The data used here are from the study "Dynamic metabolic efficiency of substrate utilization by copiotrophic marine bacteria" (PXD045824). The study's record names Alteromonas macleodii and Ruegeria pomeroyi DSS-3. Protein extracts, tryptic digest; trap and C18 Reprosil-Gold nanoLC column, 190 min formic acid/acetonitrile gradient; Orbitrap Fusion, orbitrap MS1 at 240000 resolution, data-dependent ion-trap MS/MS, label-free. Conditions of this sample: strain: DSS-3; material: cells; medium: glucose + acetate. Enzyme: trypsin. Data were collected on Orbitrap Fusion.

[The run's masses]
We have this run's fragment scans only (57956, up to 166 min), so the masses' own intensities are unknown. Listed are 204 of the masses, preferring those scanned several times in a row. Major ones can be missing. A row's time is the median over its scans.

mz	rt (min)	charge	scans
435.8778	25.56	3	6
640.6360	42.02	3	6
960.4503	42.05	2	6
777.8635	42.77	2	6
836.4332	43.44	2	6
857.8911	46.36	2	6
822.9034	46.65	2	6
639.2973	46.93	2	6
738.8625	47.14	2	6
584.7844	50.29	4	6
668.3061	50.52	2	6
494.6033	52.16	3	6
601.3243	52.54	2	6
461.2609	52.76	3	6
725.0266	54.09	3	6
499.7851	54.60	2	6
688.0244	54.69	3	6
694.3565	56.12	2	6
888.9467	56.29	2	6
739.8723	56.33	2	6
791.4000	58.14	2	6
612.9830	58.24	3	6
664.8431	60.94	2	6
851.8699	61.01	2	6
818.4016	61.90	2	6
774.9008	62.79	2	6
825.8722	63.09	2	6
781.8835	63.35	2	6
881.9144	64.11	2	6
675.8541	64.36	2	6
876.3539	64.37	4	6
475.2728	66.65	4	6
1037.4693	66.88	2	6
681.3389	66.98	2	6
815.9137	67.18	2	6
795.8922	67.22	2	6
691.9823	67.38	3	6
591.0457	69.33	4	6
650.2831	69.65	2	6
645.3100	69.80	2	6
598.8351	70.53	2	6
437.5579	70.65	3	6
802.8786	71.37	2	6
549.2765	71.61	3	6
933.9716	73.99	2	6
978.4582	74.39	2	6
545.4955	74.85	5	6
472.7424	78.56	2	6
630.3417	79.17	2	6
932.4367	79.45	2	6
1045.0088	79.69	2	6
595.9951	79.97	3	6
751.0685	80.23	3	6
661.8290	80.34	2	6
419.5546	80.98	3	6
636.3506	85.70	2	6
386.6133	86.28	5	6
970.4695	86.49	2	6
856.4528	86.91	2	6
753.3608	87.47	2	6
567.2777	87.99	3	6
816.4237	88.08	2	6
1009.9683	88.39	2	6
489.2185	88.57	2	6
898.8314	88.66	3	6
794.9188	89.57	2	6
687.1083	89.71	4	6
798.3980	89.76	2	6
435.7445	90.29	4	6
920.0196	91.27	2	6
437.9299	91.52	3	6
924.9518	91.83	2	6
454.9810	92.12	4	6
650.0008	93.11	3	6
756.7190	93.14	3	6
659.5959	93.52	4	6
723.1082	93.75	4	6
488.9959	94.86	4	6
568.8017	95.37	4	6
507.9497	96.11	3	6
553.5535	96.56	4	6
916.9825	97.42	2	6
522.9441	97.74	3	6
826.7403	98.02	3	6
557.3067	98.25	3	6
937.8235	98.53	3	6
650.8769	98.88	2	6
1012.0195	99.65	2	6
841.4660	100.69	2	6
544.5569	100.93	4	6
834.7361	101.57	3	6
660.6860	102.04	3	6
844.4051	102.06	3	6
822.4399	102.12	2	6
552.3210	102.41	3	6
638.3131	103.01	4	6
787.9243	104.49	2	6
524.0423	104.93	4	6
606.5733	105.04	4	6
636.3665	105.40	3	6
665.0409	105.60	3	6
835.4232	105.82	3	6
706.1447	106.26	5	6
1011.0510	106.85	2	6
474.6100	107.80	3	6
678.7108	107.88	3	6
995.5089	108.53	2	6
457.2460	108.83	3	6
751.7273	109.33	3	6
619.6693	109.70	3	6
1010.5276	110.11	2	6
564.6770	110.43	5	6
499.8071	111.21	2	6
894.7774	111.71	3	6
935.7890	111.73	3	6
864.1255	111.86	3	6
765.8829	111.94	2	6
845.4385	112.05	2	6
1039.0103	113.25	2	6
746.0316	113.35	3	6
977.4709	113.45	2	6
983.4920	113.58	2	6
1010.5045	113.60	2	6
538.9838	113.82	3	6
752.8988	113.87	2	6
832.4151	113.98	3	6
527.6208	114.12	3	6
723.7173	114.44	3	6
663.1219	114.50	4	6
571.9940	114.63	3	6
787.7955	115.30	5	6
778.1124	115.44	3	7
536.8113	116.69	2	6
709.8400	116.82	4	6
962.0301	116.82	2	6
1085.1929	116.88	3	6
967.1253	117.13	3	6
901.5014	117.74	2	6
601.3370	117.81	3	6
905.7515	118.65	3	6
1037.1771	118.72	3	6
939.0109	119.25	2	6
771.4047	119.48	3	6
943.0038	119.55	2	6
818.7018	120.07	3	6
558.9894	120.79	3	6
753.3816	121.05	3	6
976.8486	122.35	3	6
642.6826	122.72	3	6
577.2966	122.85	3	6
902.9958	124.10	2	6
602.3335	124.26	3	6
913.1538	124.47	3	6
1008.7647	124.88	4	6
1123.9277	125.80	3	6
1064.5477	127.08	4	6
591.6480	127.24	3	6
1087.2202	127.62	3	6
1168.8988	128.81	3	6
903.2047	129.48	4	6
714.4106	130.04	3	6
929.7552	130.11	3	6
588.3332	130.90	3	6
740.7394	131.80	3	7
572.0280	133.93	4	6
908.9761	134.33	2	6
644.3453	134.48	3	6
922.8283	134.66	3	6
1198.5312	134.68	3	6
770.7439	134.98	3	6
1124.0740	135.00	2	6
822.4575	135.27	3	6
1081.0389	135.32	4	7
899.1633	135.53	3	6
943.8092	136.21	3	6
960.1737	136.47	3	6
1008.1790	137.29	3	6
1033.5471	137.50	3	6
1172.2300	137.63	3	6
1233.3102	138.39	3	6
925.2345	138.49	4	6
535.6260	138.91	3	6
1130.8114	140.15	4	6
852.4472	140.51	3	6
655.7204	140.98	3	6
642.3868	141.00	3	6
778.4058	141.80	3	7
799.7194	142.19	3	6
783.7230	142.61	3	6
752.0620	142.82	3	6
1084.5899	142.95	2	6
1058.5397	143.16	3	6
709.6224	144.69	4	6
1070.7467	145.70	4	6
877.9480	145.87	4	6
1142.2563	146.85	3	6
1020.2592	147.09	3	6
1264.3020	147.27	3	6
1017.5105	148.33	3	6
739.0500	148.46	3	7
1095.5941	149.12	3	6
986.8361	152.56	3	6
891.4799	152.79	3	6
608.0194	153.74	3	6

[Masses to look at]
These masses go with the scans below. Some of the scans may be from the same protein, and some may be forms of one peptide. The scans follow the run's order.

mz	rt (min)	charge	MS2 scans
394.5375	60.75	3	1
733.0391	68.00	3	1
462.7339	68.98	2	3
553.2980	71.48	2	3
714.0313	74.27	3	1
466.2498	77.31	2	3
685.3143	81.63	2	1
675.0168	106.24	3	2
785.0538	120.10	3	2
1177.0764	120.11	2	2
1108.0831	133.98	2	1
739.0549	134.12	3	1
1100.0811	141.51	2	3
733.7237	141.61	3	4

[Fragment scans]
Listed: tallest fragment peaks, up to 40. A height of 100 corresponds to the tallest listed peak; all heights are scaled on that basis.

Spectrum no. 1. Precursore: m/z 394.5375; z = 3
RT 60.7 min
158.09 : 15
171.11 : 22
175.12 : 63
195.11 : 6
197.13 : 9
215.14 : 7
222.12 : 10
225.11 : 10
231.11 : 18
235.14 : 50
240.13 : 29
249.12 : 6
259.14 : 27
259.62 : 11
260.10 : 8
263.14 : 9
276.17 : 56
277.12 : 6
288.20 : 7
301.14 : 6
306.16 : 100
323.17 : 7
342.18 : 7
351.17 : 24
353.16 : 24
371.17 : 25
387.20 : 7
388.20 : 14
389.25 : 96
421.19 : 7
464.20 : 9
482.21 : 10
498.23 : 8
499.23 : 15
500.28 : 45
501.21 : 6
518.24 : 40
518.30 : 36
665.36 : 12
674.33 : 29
Leading candidate: EKMQFEITR (confidence 0.99)
Protein: Spermidine/putrescine import ATP-binding protein PotA (potA, Q5LMU0)
Fragment matches:
158.09 : 15 y_1-NH3
171.11 : 22 ?
175.12 : 63 y_1
195.11 : 6 ?
197.13 : 9 internal IT-H2O
215.14 : 7 internal IT
222.12 : 10 ?
225.11 : 10 ?
231.11 : 18 ?
235.14 : 50 ?
240.13 : 29 b_2-H2O
249.12 : 6 internal FE-CO
259.14 : 27 y_2-NH3
259.62 : 11 ?
260.10 : 8 ?
263.14 : 9 ?
276.17 : 56 y_2
277.12 : 6 internal FE
288.20 : 7 ?
301.14 : 6 ?
306.16 : 100 ?
323.17 : 7 ?
342.18 : 7 ?
351.17 : 24 ?
353.16 : 24 ?
371.17 : 25 b_3-H2O
387.20 : 7 ?
388.20 : 14 internal KMQ
389.25 : 96 y_3
421.19 : 7 ?
464.20 : 9 ?
482.21 : 10 ?
498.23 : 8 ?
499.23 : 15 b_4-H2O
500.28 : 45 y_4-H2O
501.21 : 6 ?
518.24 : 40 ?
518.30 : 36 y_4
665.36 : 12 y_5
674.33 : 29 ?

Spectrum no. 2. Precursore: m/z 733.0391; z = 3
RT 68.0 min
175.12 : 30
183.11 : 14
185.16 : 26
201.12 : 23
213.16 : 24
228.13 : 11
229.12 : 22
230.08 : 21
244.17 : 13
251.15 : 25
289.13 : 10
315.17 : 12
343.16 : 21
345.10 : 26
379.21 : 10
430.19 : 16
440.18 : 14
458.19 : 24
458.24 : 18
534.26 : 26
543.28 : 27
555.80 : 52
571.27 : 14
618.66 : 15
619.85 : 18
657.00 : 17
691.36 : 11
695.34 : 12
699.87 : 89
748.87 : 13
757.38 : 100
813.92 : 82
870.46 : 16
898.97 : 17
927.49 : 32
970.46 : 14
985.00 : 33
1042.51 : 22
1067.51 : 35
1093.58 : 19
Leading candidate: LDDGGLIDC[+57.0215]KPVNVSRPGER (confidence 0.99)
Protein: Spermidine/putrescine import ATP-binding protein PotA (potA, Q5LMU0)
Fragment matches:
175.12 : 30 y_1
183.11 : 14 ?
185.16 : 26 ?
201.12 : 23 a_2
213.16 : 24 ?
228.13 : 11 internal GGL
229.12 : 22 b_2
230.08 : 21 internal DGG
244.17 : 13 ?
251.15 : 25 ?
289.13 : 10 internal C[+57.0215]K
315.17 : 12 ?
343.16 : 21 internal DGGL
345.10 : 26 internal DDGG
379.21 : 10 ?
430.19 : 16 a_5
440.18 : 14 b_5-H2O
458.19 : 24 b_5
458.24 : 18 y_4
534.26 : 26 ?
543.28 : 27 a_6
555.80 : 52 y_10^2
571.27 : 14 b_6
618.66 : 15 y_17^3
619.85 : 18 y_11^2
657.00 : 17 y_18^3
691.36 : 11 y_12-NH3^2
695.34 : 12 y_19^3
699.87 : 89 y_12^2
748.87 : 13 b_14^2
757.38 : 100 y_13^2
813.92 : 82 y_14^2
870.46 : 16 y_15^2
898.97 : 17 y_16^2
927.49 : 32 y_17^2
970.46 : 14 ?
985.00 : 33 y_18^2
1042.51 : 22 y_19^2
1067.51 : 35 ?
1093.58 : 19 y_10-NH3

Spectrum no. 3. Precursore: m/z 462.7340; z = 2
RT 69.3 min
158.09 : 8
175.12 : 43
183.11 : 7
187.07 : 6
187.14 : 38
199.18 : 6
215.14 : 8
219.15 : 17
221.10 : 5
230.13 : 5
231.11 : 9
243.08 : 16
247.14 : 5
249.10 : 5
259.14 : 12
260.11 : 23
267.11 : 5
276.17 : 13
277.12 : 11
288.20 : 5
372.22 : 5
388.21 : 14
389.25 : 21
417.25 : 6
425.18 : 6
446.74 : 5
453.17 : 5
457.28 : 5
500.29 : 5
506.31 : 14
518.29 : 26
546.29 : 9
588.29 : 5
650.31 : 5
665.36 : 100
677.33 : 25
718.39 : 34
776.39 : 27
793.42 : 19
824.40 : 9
Against scan 1, the neutral mass is about 257.14 Da lighter. Shared peaks include that scan's y_1, y_2, y_3, y_4 and y_5.
Leading candidate: MQFEITR (confidence 0.99)
Protein: Spermidine/putrescine import ATP-binding protein PotA (potA, Q5LMU0)
Fragment matches:
158.09 : 8 y_1-NH3
175.12 : 43 y_1
183.11 : 7 ?
187.07 : 6 ?
187.14 : 38 internal IT-CO
199.18 : 6 ?
215.14 : 8 internal IT
219.15 : 17 ?
221.10 : 5 ?
230.13 : 5 ?
231.11 : 9 ?
243.08 : 16 b_2-NH3
247.14 : 5 ?
249.10 : 5 ?
259.14 : 12 y_2-NH3
260.11 : 23 b_2
267.11 : 5 ?
276.17 : 13 y_2
277.12 : 11 internal FE
288.20 : 5 ?
372.22 : 5 y_3-NH3
388.21 : 14 y_6-H2O^2
389.25 : 21 y_3
417.25 : 6 ?
425.18 : 6 ?
446.74 : 5 ?
453.17 : 5 ?
457.28 : 5 ?
500.29 : 5 y_4-H2O
506.31 : 14 ?
518.29 : 26 y_4
546.29 : 9 ?
588.29 : 5 ?
650.31 : 5 ?
665.36 : 100 y_5
677.33 : 25 ?
718.39 : 34 ?
776.39 : 27 y_6-NH3
793.42 : 19 y_6
824.40 : 9 ?

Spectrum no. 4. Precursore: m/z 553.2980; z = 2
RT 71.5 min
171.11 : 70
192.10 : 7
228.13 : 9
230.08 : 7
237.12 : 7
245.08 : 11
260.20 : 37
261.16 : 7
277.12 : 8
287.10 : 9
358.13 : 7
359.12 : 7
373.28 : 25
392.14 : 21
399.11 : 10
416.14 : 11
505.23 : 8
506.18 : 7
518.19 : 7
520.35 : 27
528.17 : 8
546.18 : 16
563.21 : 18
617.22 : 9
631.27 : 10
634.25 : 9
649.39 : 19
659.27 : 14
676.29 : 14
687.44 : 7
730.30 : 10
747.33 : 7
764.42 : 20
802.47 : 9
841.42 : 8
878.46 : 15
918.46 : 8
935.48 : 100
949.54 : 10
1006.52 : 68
Leading candidate: VAGNDEFIIK (confidence 0.99)
Protein: Spermidine/putrescine import ATP-binding protein PotA (potA, Q5LMU0)
Fragment matches:
171.11 : 70 b_2
192.10 : 7 ?
228.13 : 9 b_3
230.08 : 7 internal ND
237.12 : 7 ?
245.08 : 11 internal DE
260.20 : 37 y_2
261.16 : 7 internal FI
277.12 : 8 internal EF
287.10 : 9 internal GND
358.13 : 7 ?
359.12 : 7 internal NDE
373.28 : 25 y_3
392.14 : 21 internal DEF
399.11 : 10 ?
416.14 : 11 internal GNDE
505.23 : 8 internal DEFI
506.18 : 7 ?
518.19 : 7 ?
520.35 : 27 y_4
528.17 : 8 ?
546.18 : 16 ?
563.21 : 18 ?
617.22 : 9 ?
631.27 : 10 ?
634.25 : 9 ?
649.39 : 19 y_5
659.27 : 14 ?
676.29 : 14 ?
687.44 : 7 ?
730.30 : 10 ?
747.33 : 7 ?
764.42 : 20 y_6
802.47 : 9 ?
841.42 : 8 ?
878.46 : 15 y_7
918.46 : 8 y_8-NH3
935.48 : 100 y_8
949.54 : 10 ?
1006.52 : 68 y_9

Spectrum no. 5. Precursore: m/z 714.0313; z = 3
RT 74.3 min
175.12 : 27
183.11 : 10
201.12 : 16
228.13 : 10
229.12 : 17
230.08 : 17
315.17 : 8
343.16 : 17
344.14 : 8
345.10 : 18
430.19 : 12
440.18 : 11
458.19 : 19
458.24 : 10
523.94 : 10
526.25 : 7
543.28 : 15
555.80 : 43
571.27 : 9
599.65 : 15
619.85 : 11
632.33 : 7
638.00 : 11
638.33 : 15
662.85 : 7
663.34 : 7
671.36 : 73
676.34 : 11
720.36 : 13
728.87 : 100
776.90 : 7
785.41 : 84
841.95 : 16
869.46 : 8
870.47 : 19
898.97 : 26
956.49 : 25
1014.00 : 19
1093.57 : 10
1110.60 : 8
Relative to scan 2, this peptide measures about 57.02 Da lighter. Shared peaks include that scan's b_2, b_5, b_6, y_1, y_4, y_10^2 and y_11^2. Moved by the same mass, divided by the ion's charge: scan 2's b_14^2 to 720.36, y_12^2 to 671.36, y_13^2 to 728.87, y_14^2 to 785.41, y_15^2 to 841.95.
Leading candidate: LDDGGLIDCKPVNVSRPGER (confidence 0.99)
Protein: Spermidine/putrescine import ATP-binding protein PotA (potA, Q5LMU0)
Fragment matches:
175.12 : 27 y_1
183.11 : 10 ?
201.12 : 16 a_2
228.13 : 10 internal GGL
229.12 : 17 b_2
230.08 : 17 internal DGG
315.17 : 8 ?
343.16 : 17 internal DGGL
344.14 : 8 b_3
345.10 : 18 internal DDGG
430.19 : 12 a_5
440.18 : 11 b_5-H2O
458.19 : 19 b_5
458.24 : 10 y_4
523.94 : 10 ?
526.25 : 7 ?
543.28 : 15 a_6
555.80 : 43 y_10^2
571.27 : 9 b_6
599.65 : 15 y_17^3
619.85 : 11 y_11^2
632.33 : 7 ?
638.00 : 11 y_18^3
638.33 : 15 y_18^3 M+1
662.85 : 7 ?
663.34 : 7 ?
671.36 : 73 y_12^2
676.34 : 11 y_19^3
720.36 : 13 b_14^2
728.87 : 100 y_13^2
776.90 : 7 y_14-NH3^2
785.41 : 84 y_14^2
841.95 : 16 y_15^2
869.46 : 8 ?
870.47 : 19 y_16^2
898.97 : 26 y_17^2
956.49 : 25 y_18^2
1014.00 : 19 y_19^2
1093.57 : 10 y_10-NH3
1110.60 : 8 y_10

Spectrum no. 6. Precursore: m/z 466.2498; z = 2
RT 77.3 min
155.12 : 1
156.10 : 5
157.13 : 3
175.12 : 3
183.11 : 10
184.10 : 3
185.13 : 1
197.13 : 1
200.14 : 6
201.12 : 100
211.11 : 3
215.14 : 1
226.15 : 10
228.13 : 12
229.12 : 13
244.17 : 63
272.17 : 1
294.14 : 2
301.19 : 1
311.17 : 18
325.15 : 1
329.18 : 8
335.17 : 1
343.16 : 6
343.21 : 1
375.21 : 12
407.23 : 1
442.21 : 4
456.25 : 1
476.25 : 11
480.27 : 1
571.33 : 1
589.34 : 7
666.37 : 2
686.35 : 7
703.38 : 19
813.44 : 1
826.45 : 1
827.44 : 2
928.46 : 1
Leading candidate: DLNLTMPK (confidence 0.99)
Protein: Spermidine/putrescine import ATP-binding protein PotA (potA, Q5LMU0)
Fragment matches:
155.12 : 1 ?
156.10 : 5 ?
157.13 : 3 ?
175.12 : 3 ?
183.11 : 10 ?
184.10 : 3 ?
185.13 : 1 ?
197.13 : 1 internal LT-H2O
200.14 : 6 internal LN-CO
201.12 : 100 a_2
211.11 : 3 b_2-H2O
215.14 : 1 internal LT
226.15 : 10 y_2-H2O
228.13 : 12 internal LN
229.12 : 13 b_2
244.17 : 63 y_2
272.17 : 1 ?
294.14 : 2 ?
301.19 : 1 ?
311.17 : 18 ?
325.15 : 1 b_3-H2O
329.18 : 8 ?
335.17 : 1 ?
343.16 : 6 b_3
343.21 : 1 ?
375.21 : 12 y_3
407.23 : 1 ?
442.21 : 4 ?
456.25 : 1 b_4
476.25 : 11 y_4
480.27 : 1 ?
571.33 : 1 y_5-H2O
589.34 : 7 y_5
666.37 : 2 ?
686.35 : 7 y_6-NH3
703.38 : 19 y_6
813.44 : 1 ?
826.45 : 1 ?
827.44 : 2 ?
928.46 : 1 ?
Likely also present: ALSGAADFSVHAPR (3+, m/z 466.91): y_1 175.12, b_2 185.13, y_2 272.17, b_4 329.18, y_3 343.21, y_4 480.27, y_6 666.37, y_7 813.44, y_8 928.46

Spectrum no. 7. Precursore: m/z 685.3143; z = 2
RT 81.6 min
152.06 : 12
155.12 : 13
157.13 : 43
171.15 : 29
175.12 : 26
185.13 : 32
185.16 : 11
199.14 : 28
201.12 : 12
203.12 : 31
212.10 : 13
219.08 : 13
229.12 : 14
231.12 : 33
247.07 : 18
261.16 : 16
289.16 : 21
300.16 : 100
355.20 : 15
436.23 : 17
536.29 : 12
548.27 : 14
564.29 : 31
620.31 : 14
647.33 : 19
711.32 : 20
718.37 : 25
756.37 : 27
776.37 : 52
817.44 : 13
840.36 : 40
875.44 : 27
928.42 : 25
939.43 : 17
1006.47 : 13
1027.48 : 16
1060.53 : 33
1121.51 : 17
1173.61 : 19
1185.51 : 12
Leading candidate: ALDMVEM[+15.9949]GAFGGR (confidence 0.99)
Protein: Spermidine/putrescine import ATP-binding protein PotA (potA, Q5LMU0)
Fragment matches:
152.06 : 12 ?
155.12 : 13 ?
157.13 : 43 a_2
171.15 : 29 ?
175.12 : 26 y_1
185.13 : 32 b_2
185.16 : 11 ?
199.14 : 28 ?
201.12 : 12 ?
203.12 : 31 ?
212.10 : 13 ?
219.08 : 13 ?
229.12 : 14 ?
231.12 : 33 ?
247.07 : 18 ?
261.16 : 16 ?
289.16 : 21 y_3
300.16 : 100 b_3
355.20 : 15 ?
436.23 : 17 y_4
536.29 : 12 ?
548.27 : 14 ?
564.29 : 31 y_6
620.31 : 14 ?
647.33 : 19 y_7-CH4SO
711.32 : 20 y_7
718.37 : 25 ?
756.37 : 27 ?
776.37 : 52 y_8-CH4SO
817.44 : 13 ?
840.36 : 40 y_8
875.44 : 27 y_9-CH4SO
928.42 : 25 ?
939.43 : 17 y_9
1006.47 : 13 y_10-CH4SO
1027.48 : 16 ?
1060.53 : 33 ?
1121.51 : 17 y_11-CH4SO
1173.61 : 19 ?
1185.51 : 12 y_11

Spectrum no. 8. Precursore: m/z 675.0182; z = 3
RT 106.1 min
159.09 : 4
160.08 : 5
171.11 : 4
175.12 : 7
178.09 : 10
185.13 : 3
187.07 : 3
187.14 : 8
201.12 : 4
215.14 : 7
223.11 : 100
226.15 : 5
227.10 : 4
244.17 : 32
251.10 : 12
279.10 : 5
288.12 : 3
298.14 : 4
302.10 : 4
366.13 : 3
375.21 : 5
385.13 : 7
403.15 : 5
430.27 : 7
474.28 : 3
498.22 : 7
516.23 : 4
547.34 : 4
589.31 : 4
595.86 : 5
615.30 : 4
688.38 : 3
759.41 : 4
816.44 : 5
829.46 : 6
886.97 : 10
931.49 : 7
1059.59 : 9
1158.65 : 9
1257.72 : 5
Leading candidate: SYDGETLVVKDLNLTMPK (confidence 0.90)
Protein: Spermidine/putrescine import ATP-binding protein PotA (potA, Q5LMU0)
Fragment matches:
159.09 : 4 ?
160.08 : 5 ?
171.11 : 4 ?
175.12 : 7 ?
178.09 : 10 ?
185.13 : 3 ?
187.07 : 3 internal GE
187.14 : 8 internal TL-CO
201.12 : 4 ?
215.14 : 7 internal TL
223.11 : 100 a_2
226.15 : 5 y_2-H2O
227.10 : 4 ?
244.17 : 32 y_2
251.10 : 12 b_2
279.10 : 5 internal YD
288.12 : 3 internal GET
298.14 : 4 ?
302.10 : 4 internal DGE
366.13 : 3 b_3
375.21 : 5 y_3
385.13 : 7 ?
403.15 : 5 internal DGET
430.27 : 7 ?
474.28 : 3 ?
498.22 : 7 ?
516.23 : 4 ?
547.34 : 4 ?
589.31 : 4 ?
595.86 : 5 ?
615.30 : 4 ?
688.38 : 3 ?
759.41 : 4 ?
816.44 : 5 ?
829.46 : 6 y_15^2
886.97 : 10 y_16^2
931.49 : 7 y_8
1059.59 : 9 y_9
1158.65 : 9 y_10
1257.72 : 5 y_11

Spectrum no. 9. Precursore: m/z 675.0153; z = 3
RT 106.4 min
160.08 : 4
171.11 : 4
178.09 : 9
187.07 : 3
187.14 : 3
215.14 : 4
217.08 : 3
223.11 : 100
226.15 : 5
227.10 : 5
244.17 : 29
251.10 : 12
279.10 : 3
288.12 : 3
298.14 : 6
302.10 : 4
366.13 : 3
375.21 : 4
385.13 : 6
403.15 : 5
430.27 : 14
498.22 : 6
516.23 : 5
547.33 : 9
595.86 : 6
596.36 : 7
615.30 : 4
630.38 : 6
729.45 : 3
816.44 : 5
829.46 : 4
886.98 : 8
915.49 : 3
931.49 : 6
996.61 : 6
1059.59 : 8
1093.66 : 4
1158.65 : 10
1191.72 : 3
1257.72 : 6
Same precursor as scan 8 and at about the same time. Recurring here: scan 8's y_2, y_3, y_8, y_9, y_10, y_11, y_15^2 and y_16^2.
Leading candidate: SYDGETLVVKDLNLTMPK (confidence 0.90)
Protein: Spermidine/putrescine import ATP-binding protein PotA (potA, Q5LMU0)
Fragment matches:
160.08 : 4 ?
171.11 : 4 ?
178.09 : 9 ?
187.07 : 3 internal GE
187.14 : 3 internal TL-CO
215.14 : 4 internal TL
217.08 : 3 ?
223.11 : 100 a_2
226.15 : 5 y_2-H2O
227.10 : 5 ?
244.17 : 29 y_2
251.10 : 12 b_2
279.10 : 3 internal YD
288.12 : 3 internal GET
298.14 : 6 ?
302.10 : 4 internal DGE
366.13 : 3 b_3
375.21 : 4 y_3
385.13 : 6 ?
403.15 : 5 internal DGET
430.27 : 14 ?
498.22 : 6 ?
516.23 : 5 ?
547.33 : 9 ?
595.86 : 6 ?
596.36 : 7 ?
615.30 : 4 ?
630.38 : 6 ?
729.45 : 3 ?
816.44 : 5 ?
829.46 : 4 y_15^2
886.98 : 8 y_16^2
915.49 : 3 ?
931.49 : 6 y_8
996.61 : 6 ?
1059.59 : 8 y_9
1093.66 : 4 ?
1158.65 : 10 y_10
1191.72 : 3 ?
1257.72 : 6 y_11
Likely also present: GLSEFPEAPPPGLVTVPSVK (3+, m/z 674.37): b_2 171.11, y_4 430.27, y_6 630.38, y_7 729.45, y_10 996.61, y_11 1093.66

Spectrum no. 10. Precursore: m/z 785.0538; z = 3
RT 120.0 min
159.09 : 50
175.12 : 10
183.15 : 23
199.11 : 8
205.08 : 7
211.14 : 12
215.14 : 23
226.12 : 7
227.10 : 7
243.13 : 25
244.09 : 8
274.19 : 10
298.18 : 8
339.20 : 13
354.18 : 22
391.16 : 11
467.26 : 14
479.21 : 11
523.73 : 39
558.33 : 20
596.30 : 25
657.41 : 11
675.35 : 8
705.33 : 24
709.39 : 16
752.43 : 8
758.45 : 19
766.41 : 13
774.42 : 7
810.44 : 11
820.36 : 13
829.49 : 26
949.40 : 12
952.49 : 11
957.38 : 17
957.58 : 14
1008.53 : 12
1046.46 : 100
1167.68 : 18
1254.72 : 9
Leading candidate: LEPGAQIEIGWLPEDC[+57.0215]RALDA (confidence 0.90)
Protein: Spermidine/putrescine import ATP-binding protein PotA (potA, Q5LMU0)
Fragment matches:
159.09 : 50 W immonium
175.12 : 10 ?
183.15 : 23 internal LP-CO
199.11 : 8 internal EP-CO
205.08 : 7 y_2
211.14 : 12 internal LP
215.14 : 23 a_2
226.12 : 7 internal PGA
227.10 : 7 internal EP
243.13 : 25 b_2
244.09 : 8 ?
274.19 : 10 ?
298.18 : 8 ?
339.20 : 13 ?
354.18 : 22 internal PGAQ
391.16 : 11 ?
467.26 : 14 internal PGAQI
479.21 : 11 ?
523.73 : 39 y_9^2
558.33 : 20 ?
596.30 : 25 b_6
657.41 : 11 ?
675.35 : 8 ?
705.33 : 24 y_6
709.39 : 16 b_7
752.43 : 8 ?
758.45 : 19 ?
766.41 : 13 ?
774.42 : 7 ?
810.44 : 11 ?
820.36 : 13 y_7
829.49 : 26 ?
949.40 : 12 y_8
952.49 : 11 ?
957.38 : 17 ?
957.58 : 14 ?
1008.53 : 12 b_10
1046.46 : 100 y_9
1167.68 : 18 ?
1254.72 : 9 ?

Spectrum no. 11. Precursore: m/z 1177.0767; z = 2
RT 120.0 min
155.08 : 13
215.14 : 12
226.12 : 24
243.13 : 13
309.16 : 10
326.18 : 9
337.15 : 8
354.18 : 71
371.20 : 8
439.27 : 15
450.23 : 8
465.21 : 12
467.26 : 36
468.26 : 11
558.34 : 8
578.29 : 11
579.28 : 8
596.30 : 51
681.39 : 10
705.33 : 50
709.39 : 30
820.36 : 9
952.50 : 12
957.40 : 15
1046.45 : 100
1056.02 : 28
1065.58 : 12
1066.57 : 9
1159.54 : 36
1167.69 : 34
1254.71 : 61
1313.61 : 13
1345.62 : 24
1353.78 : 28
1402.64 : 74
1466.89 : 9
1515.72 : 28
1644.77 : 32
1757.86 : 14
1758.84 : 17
Same neutral mass as scan 10, in a different charge state and at about the same time. Shared peaks include that scan's b_2, b_6, b_7, y_6, y_7 and y_9.
Leading candidate: LEPGAQIEIGWLPEDC[+57.0215]RALDA (confidence 0.99)
Protein: Spermidine/putrescine import ATP-binding protein PotA (potA, Q5LMU0)
Fragment matches:
155.08 : 13 internal PG
215.14 : 12 a_2
226.12 : 24 internal PGA
243.13 : 13 b_2
309.16 : 10 ?
326.18 : 9 ?
337.15 : 8 ?
354.18 : 71 internal PGAQ
371.20 : 8 y_4-H2O
439.27 : 15 ?
450.23 : 8 b_5-H2O
465.21 : 12 ?
467.26 : 36 internal PGAQI
468.26 : 11 ?
558.34 : 8 ?
578.29 : 11 b_6-H2O
579.28 : 8 ?
596.30 : 51 b_6
681.39 : 10 a_7
705.33 : 50 y_6
709.39 : 30 b_7
820.36 : 9 y_7
952.50 : 12 ?
957.40 : 15 ?
1046.45 : 100 y_9
1056.02 : 28 y_19^2
1065.58 : 12 ?
1066.57 : 9 ?
1159.54 : 36 y_10
1167.69 : 34 ?
1254.71 : 61 ?
1313.61 : 13 ?
1345.62 : 24 y_11
1353.78 : 28 ?
1402.64 : 74 y_12
1466.89 : 9 ?
1515.72 : 28 y_13
1644.77 : 32 y_14
1757.86 : 14 y_15
1758.84 : 17 ?

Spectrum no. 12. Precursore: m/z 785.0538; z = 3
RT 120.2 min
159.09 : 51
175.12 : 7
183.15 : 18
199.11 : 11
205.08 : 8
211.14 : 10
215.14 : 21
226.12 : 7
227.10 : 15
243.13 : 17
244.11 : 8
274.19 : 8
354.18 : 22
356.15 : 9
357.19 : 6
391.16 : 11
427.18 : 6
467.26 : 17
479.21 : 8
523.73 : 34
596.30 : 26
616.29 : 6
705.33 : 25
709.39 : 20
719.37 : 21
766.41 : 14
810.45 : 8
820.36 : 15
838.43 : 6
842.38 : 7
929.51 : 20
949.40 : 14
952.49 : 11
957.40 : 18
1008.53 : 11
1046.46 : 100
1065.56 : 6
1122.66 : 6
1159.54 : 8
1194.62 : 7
Same precursor as scan 10 and at about the same time. Recurring here: scan 10's b_7, b_10, y_2, y_6, y_7, y_8, y_9 and y_9^2.
Leading candidate: LEPGAQIEIGWLPEDC[+57.0215]RALDA (confidence 0.99)
Protein: Spermidine/putrescine import ATP-binding protein PotA (potA, Q5LMU0)
Fragment matches:
159.09 : 51 W immonium
175.12 : 7 ?
183.15 : 18 internal LP-CO
199.11 : 11 internal EP-CO
205.08 : 8 y_2
211.14 : 10 internal LP
215.14 : 21 a_2
226.12 : 7 internal PGA
227.10 : 15 internal EP
243.13 : 17 b_2
244.11 : 8 internal GW
274.19 : 8 ?
354.18 : 22 internal PGAQ
356.15 : 9 ?
357.19 : 6 internal IGW
391.16 : 11 ?
427.18 : 6 ?
467.26 : 17 internal PGAQI
479.21 : 8 ?
523.73 : 34 y_9^2
596.30 : 26 b_6
616.29 : 6 ?
705.33 : 25 y_6
709.39 : 20 b_7
719.37 : 21 ?
766.41 : 14 ?
810.45 : 8 ?
820.36 : 15 y_7
838.43 : 6 b_8
842.38 : 7 ?
929.51 : 20 ?
949.40 : 14 y_8
952.49 : 11 ?
957.40 : 18 ?
1008.53 : 11 b_10
1046.46 : 100 y_9
1065.56 : 6 ?
1122.66 : 6 ?
1159.54 : 8 y_10
1194.62 : 7 b_11

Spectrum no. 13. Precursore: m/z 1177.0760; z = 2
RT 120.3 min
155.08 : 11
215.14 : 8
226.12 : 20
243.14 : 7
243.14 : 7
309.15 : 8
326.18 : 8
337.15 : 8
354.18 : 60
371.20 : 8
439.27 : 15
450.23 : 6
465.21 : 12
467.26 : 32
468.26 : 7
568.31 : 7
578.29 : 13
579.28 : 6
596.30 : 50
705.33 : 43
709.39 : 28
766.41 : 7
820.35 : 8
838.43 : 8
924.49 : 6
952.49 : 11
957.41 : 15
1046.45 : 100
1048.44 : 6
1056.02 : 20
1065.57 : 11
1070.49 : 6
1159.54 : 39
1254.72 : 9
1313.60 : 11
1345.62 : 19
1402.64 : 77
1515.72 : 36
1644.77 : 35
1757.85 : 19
The same precursor as scan 11 and at about the same time. Recurring here: scan 11's y_9, y_10, y_11, y_12, y_13, y_14, y_15 and y_19^2.
Leading candidate: LEPGAQIEIGWLPEDC[+57.0215]RALDA (confidence 0.99)
Protein: Spermidine/putrescine import ATP-binding protein PotA (potA, Q5LMU0)
Fragment matches:
155.08 : 11 internal PG
215.14 : 8 a_2
226.12 : 20 internal PGA
243.14 : 7 ?
243.14 : 7 ?
309.15 : 8 ?
326.18 : 8 ?
337.15 : 8 ?
354.18 : 60 internal PGAQ
371.20 : 8 y_4-H2O
439.27 : 15 ?
450.23 : 6 b_5-H2O
465.21 : 12 ?
467.26 : 32 internal PGAQI
468.26 : 7 ?
568.31 : 7 a_6
578.29 : 13 b_6-H2O
579.28 : 6 b_6-NH3
596.30 : 50 b_6
705.33 : 43 y_6
709.39 : 28 b_7
766.41 : 7 ?
820.35 : 8 y_7
838.43 : 8 b_8
924.49 : 6 ?
952.49 : 11 ?
957.41 : 15 ?
1046.45 : 100 y_9
1048.44 : 6 ?
1056.02 : 20 y_19^2
1065.57 : 11 ?
1070.49 : 6 ?
1159.54 : 39 y_10
1254.72 : 9 ?
1313.60 : 11 ?
1345.62 : 19 y_11
1402.64 : 77 y_12
1515.72 : 36 y_13
1644.77 : 35 y_14
1757.85 : 19 y_15

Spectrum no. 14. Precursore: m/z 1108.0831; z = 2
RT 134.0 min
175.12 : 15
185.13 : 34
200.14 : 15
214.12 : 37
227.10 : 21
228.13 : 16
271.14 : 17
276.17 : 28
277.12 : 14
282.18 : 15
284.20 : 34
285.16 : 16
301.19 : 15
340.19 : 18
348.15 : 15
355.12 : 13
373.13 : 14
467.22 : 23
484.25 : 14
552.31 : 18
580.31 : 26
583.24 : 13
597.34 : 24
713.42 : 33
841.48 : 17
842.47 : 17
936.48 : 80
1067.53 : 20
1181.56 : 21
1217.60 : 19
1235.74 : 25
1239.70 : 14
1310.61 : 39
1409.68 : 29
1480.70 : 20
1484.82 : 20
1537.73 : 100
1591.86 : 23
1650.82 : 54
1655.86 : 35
Leading candidate: ALVFEPELVLM[+15.9949]DEPLGALDK (confidence 0.90)
Protein: Spermidine/putrescine import ATP-binding protein PotA (potA, Q5LMU0)
Fragment matches:
175.12 : 15 ?
185.13 : 34 b_2
200.14 : 15 ?
214.12 : 37 ?
227.10 : 21 ?
228.13 : 16 ?
271.14 : 17 ?
276.17 : 28 ?
277.12 : 14 ?
282.18 : 15 ?
284.20 : 34 b_3
285.16 : 16 ?
301.19 : 15 ?
340.19 : 18 ?
348.15 : 15 ?
355.12 : 13 ?
373.13 : 14 ?
467.22 : 23 ?
484.25 : 14 ?
552.31 : 18 ?
580.31 : 26 ?
583.24 : 13 ?
597.34 : 24 ?
713.42 : 33 y_7
841.48 : 17 ?
842.47 : 17 y_8
936.48 : 80 ?
1067.53 : 20 ?
1181.56 : 21 ?
1217.60 : 19 y_11
1235.74 : 25 ?
1239.70 : 14 ?
1310.61 : 39 ?
1409.68 : 29 ?
1480.70 : 20 ?
1484.82 : 20 ?
1537.73 : 100 ?
1591.86 : 23 y_15-CH4SO
1650.82 : 54 ?
1655.86 : 35 y_15

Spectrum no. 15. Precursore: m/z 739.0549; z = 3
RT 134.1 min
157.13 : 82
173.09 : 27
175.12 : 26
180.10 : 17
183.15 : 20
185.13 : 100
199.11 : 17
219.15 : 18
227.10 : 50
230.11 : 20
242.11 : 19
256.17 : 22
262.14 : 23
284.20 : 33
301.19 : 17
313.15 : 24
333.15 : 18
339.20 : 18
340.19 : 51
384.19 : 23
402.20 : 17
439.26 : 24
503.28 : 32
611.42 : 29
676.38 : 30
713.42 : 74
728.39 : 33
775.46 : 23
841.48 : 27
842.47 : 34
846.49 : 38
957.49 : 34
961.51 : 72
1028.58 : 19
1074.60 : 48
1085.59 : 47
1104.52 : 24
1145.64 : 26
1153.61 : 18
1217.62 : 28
Same neutral mass as scan 14, at another charge and at about the same time. The peaks in common include that scan's b_2, b_3, y_7 and y_8.
Leading candidate: ALVFEPELVLM[+15.9949]DEPLGALDK (confidence 0.90)
Protein: Spermidine/putrescine import ATP-binding protein PotA (potA, Q5LMU0)
Fragment matches:
157.13 : 82 a_2
173.09 : 27 ?
175.12 : 26 ?
180.10 : 17 ?
183.15 : 20 ?
185.13 : 100 b_2
199.11 : 17 ?
219.15 : 18 ?
227.10 : 50 ?
230.11 : 20 ?
242.11 : 19 ?
256.17 : 22 ?
262.14 : 23 y_2
284.20 : 33 b_3
301.19 : 17 ?
313.15 : 24 ?
333.15 : 18 ?
339.20 : 18 internal PLGA
340.19 : 51 internal PEL
384.19 : 23 ?
402.20 : 17 ?
439.26 : 24 internal PELV
503.28 : 32 y_5
611.42 : 29 ?
676.38 : 30 ?
713.42 : 74 y_7
728.39 : 33 ?
775.46 : 23 ?
841.48 : 27 ?
842.47 : 34 y_8
846.49 : 38 ?
957.49 : 34 y_9
961.51 : 72 ?
1028.58 : 19 ?
1074.60 : 48 ?
1085.59 : 47 ?
1104.52 : 24 y_10
1145.64 : 26 ?
1153.61 : 18 y_11-CH4SO
1217.62 : 28 ?

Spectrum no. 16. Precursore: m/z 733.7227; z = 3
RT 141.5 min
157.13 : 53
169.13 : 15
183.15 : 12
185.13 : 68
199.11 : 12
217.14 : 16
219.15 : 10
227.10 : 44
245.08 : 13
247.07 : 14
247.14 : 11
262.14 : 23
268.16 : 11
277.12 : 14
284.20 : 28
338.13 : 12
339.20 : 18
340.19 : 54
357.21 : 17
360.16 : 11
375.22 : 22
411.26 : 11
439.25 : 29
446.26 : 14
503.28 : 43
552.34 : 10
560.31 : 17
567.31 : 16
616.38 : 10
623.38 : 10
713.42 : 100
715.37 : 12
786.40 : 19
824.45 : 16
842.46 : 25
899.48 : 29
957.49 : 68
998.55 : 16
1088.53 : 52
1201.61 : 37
Compared with scan 15, this peptide measures about 16.00 Da lighter. The peaks in common include that scan's b_2, b_3, y_2, y_5, y_7, y_8 and y_9. Moved by the same mass: that scan's y_10 to 1088.53.
Leading candidate: ALVFEPELVLMDEPLGALDK (confidence 0.99)
Protein: Spermidine/putrescine import ATP-binding protein PotA (potA, Q5LMU0)
Fragment matches:
157.13 : 53 a_2
169.13 : 15 ?
183.15 : 12 ?
185.13 : 68 b_2
199.11 : 12 internal EP-CO
217.14 : 16 ?
219.15 : 10 internal VF-CO
227.10 : 44 internal EP
245.08 : 13 internal DE
247.07 : 14 internal MD
247.14 : 11 internal VF
262.14 : 23 y_2
268.16 : 11 internal PLG
277.12 : 14 internal FE
284.20 : 28 b_3
338.13 : 12 ?
339.20 : 18 internal PLGA
340.19 : 54 internal PEL
357.21 : 17 y_7^2
360.16 : 11 internal LMD
375.22 : 22 y_3
411.26 : 11 ?
439.25 : 29 internal PELV
446.26 : 14 y_4
503.28 : 43 y_5
552.34 : 10 internal PELVL
560.31 : 17 b_5
567.31 : 16 internal PLGALD
616.38 : 10 ?
623.38 : 10 ?
713.42 : 100 y_7
715.37 : 12 ?
786.40 : 19 b_7
824.45 : 16 y_8-H2O
842.46 : 25 y_8
899.48 : 29 b_8
957.49 : 68 y_9
998.55 : 16 b_9
1088.53 : 52 y_10
1201.61 : 37 y_11

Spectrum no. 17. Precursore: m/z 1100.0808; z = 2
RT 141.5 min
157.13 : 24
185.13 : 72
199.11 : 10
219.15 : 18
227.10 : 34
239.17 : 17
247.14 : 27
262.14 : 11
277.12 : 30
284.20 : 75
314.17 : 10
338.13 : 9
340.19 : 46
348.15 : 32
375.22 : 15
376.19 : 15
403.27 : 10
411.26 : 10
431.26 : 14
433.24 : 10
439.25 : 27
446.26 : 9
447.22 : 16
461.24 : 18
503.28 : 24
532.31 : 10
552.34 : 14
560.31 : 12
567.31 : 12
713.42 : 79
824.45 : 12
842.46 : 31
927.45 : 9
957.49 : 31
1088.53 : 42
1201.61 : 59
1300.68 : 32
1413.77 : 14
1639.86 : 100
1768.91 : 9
The same neutral mass as scan 16, at another charge and at about the same time. Shared peaks include scan 16's y_3, y_4, y_5, y_7, y_8, y_9, y_10 and y_11.
Leading candidate: ALVFEPELVLMDEPLGALDK (confidence 0.99)
Protein: Spermidine/putrescine import ATP-binding protein PotA (potA, Q5LMU0)
Fragment matches:
157.13 : 24 a_2
185.13 : 72 b_2
199.11 : 10 internal EP-CO
219.15 : 18 internal VF-CO
227.10 : 34 internal EP
239.17 : 17 ?
247.14 : 27 internal VF
262.14 : 11 y_2
277.12 : 30 internal FE
284.20 : 75 b_3
314.17 : 10 ?
338.13 : 9 ?
340.19 : 46 internal PEL
348.15 : 32 ?
375.22 : 15 y_3
376.19 : 15 internal VFE
403.27 : 10 a_4
411.26 : 10 ?
431.26 : 14 b_4
433.24 : 10 ?
439.25 : 27 internal PELV
446.26 : 9 y_4
447.22 : 16 ?
461.24 : 18 ?
503.28 : 24 y_5
532.31 : 10 a_5
552.34 : 14 internal PELVL
560.31 : 12 b_5
567.31 : 12 internal PLGALD
713.42 : 79 y_7
824.45 : 12 y_8-H2O
842.46 : 31 y_8
927.45 : 9 ?
957.49 : 31 y_9
1088.53 : 42 y_10
1201.61 : 59 y_11
1300.68 : 32 y_12
1413.77 : 14 y_13
1639.86 : 100 y_15
1768.91 : 9 y_16

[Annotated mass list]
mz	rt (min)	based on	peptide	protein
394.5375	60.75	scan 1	EKMQFEITR	potA
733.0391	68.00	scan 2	LDDGGLIDC[+57.0215]KPVNVSRPGER	potA
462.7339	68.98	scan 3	MQFEITR	potA
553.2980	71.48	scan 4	VAGNDEFIIK	potA
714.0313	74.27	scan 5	LDDGGLIDCKPVNVSRPGER	potA
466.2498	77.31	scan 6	DLNLTMPK	potA
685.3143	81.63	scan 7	ALDMVEM[+15.9949]GAFGGR	potA
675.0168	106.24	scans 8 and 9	SYDGETLVVKDLNLTMPK	potA
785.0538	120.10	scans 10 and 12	LEPGAQIEIGWLPEDC[+57.0215]RALDA	potA
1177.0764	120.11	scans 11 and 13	LEPGAQIEIGWLPEDC[+57.0215]RALDA	potA
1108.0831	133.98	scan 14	ALVFEPELVLM[+15.9949]DEPLGALDK	potA
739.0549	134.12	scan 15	ALVFEPELVLM[+15.9949]DEPLGALDK	potA
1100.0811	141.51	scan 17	ALVFEPELVLMDEPLGALDK	potA
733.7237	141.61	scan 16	ALVFEPELVLMDEPLGALDK	potA

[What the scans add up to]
- Scans 1, 2, 3, 4, 5, 6, 7, 8, 9, 10, 11, 12, 13, 14, 15, 16 and 17: 9 peptides of Spermidine/putrescine import ATP-binding protein PotA (potA, Q5LMU0). These scans cover residues 25-42, 131-143, 161-180, 184-192, 270-289, 333-342 and 352-372 of its 372 residues.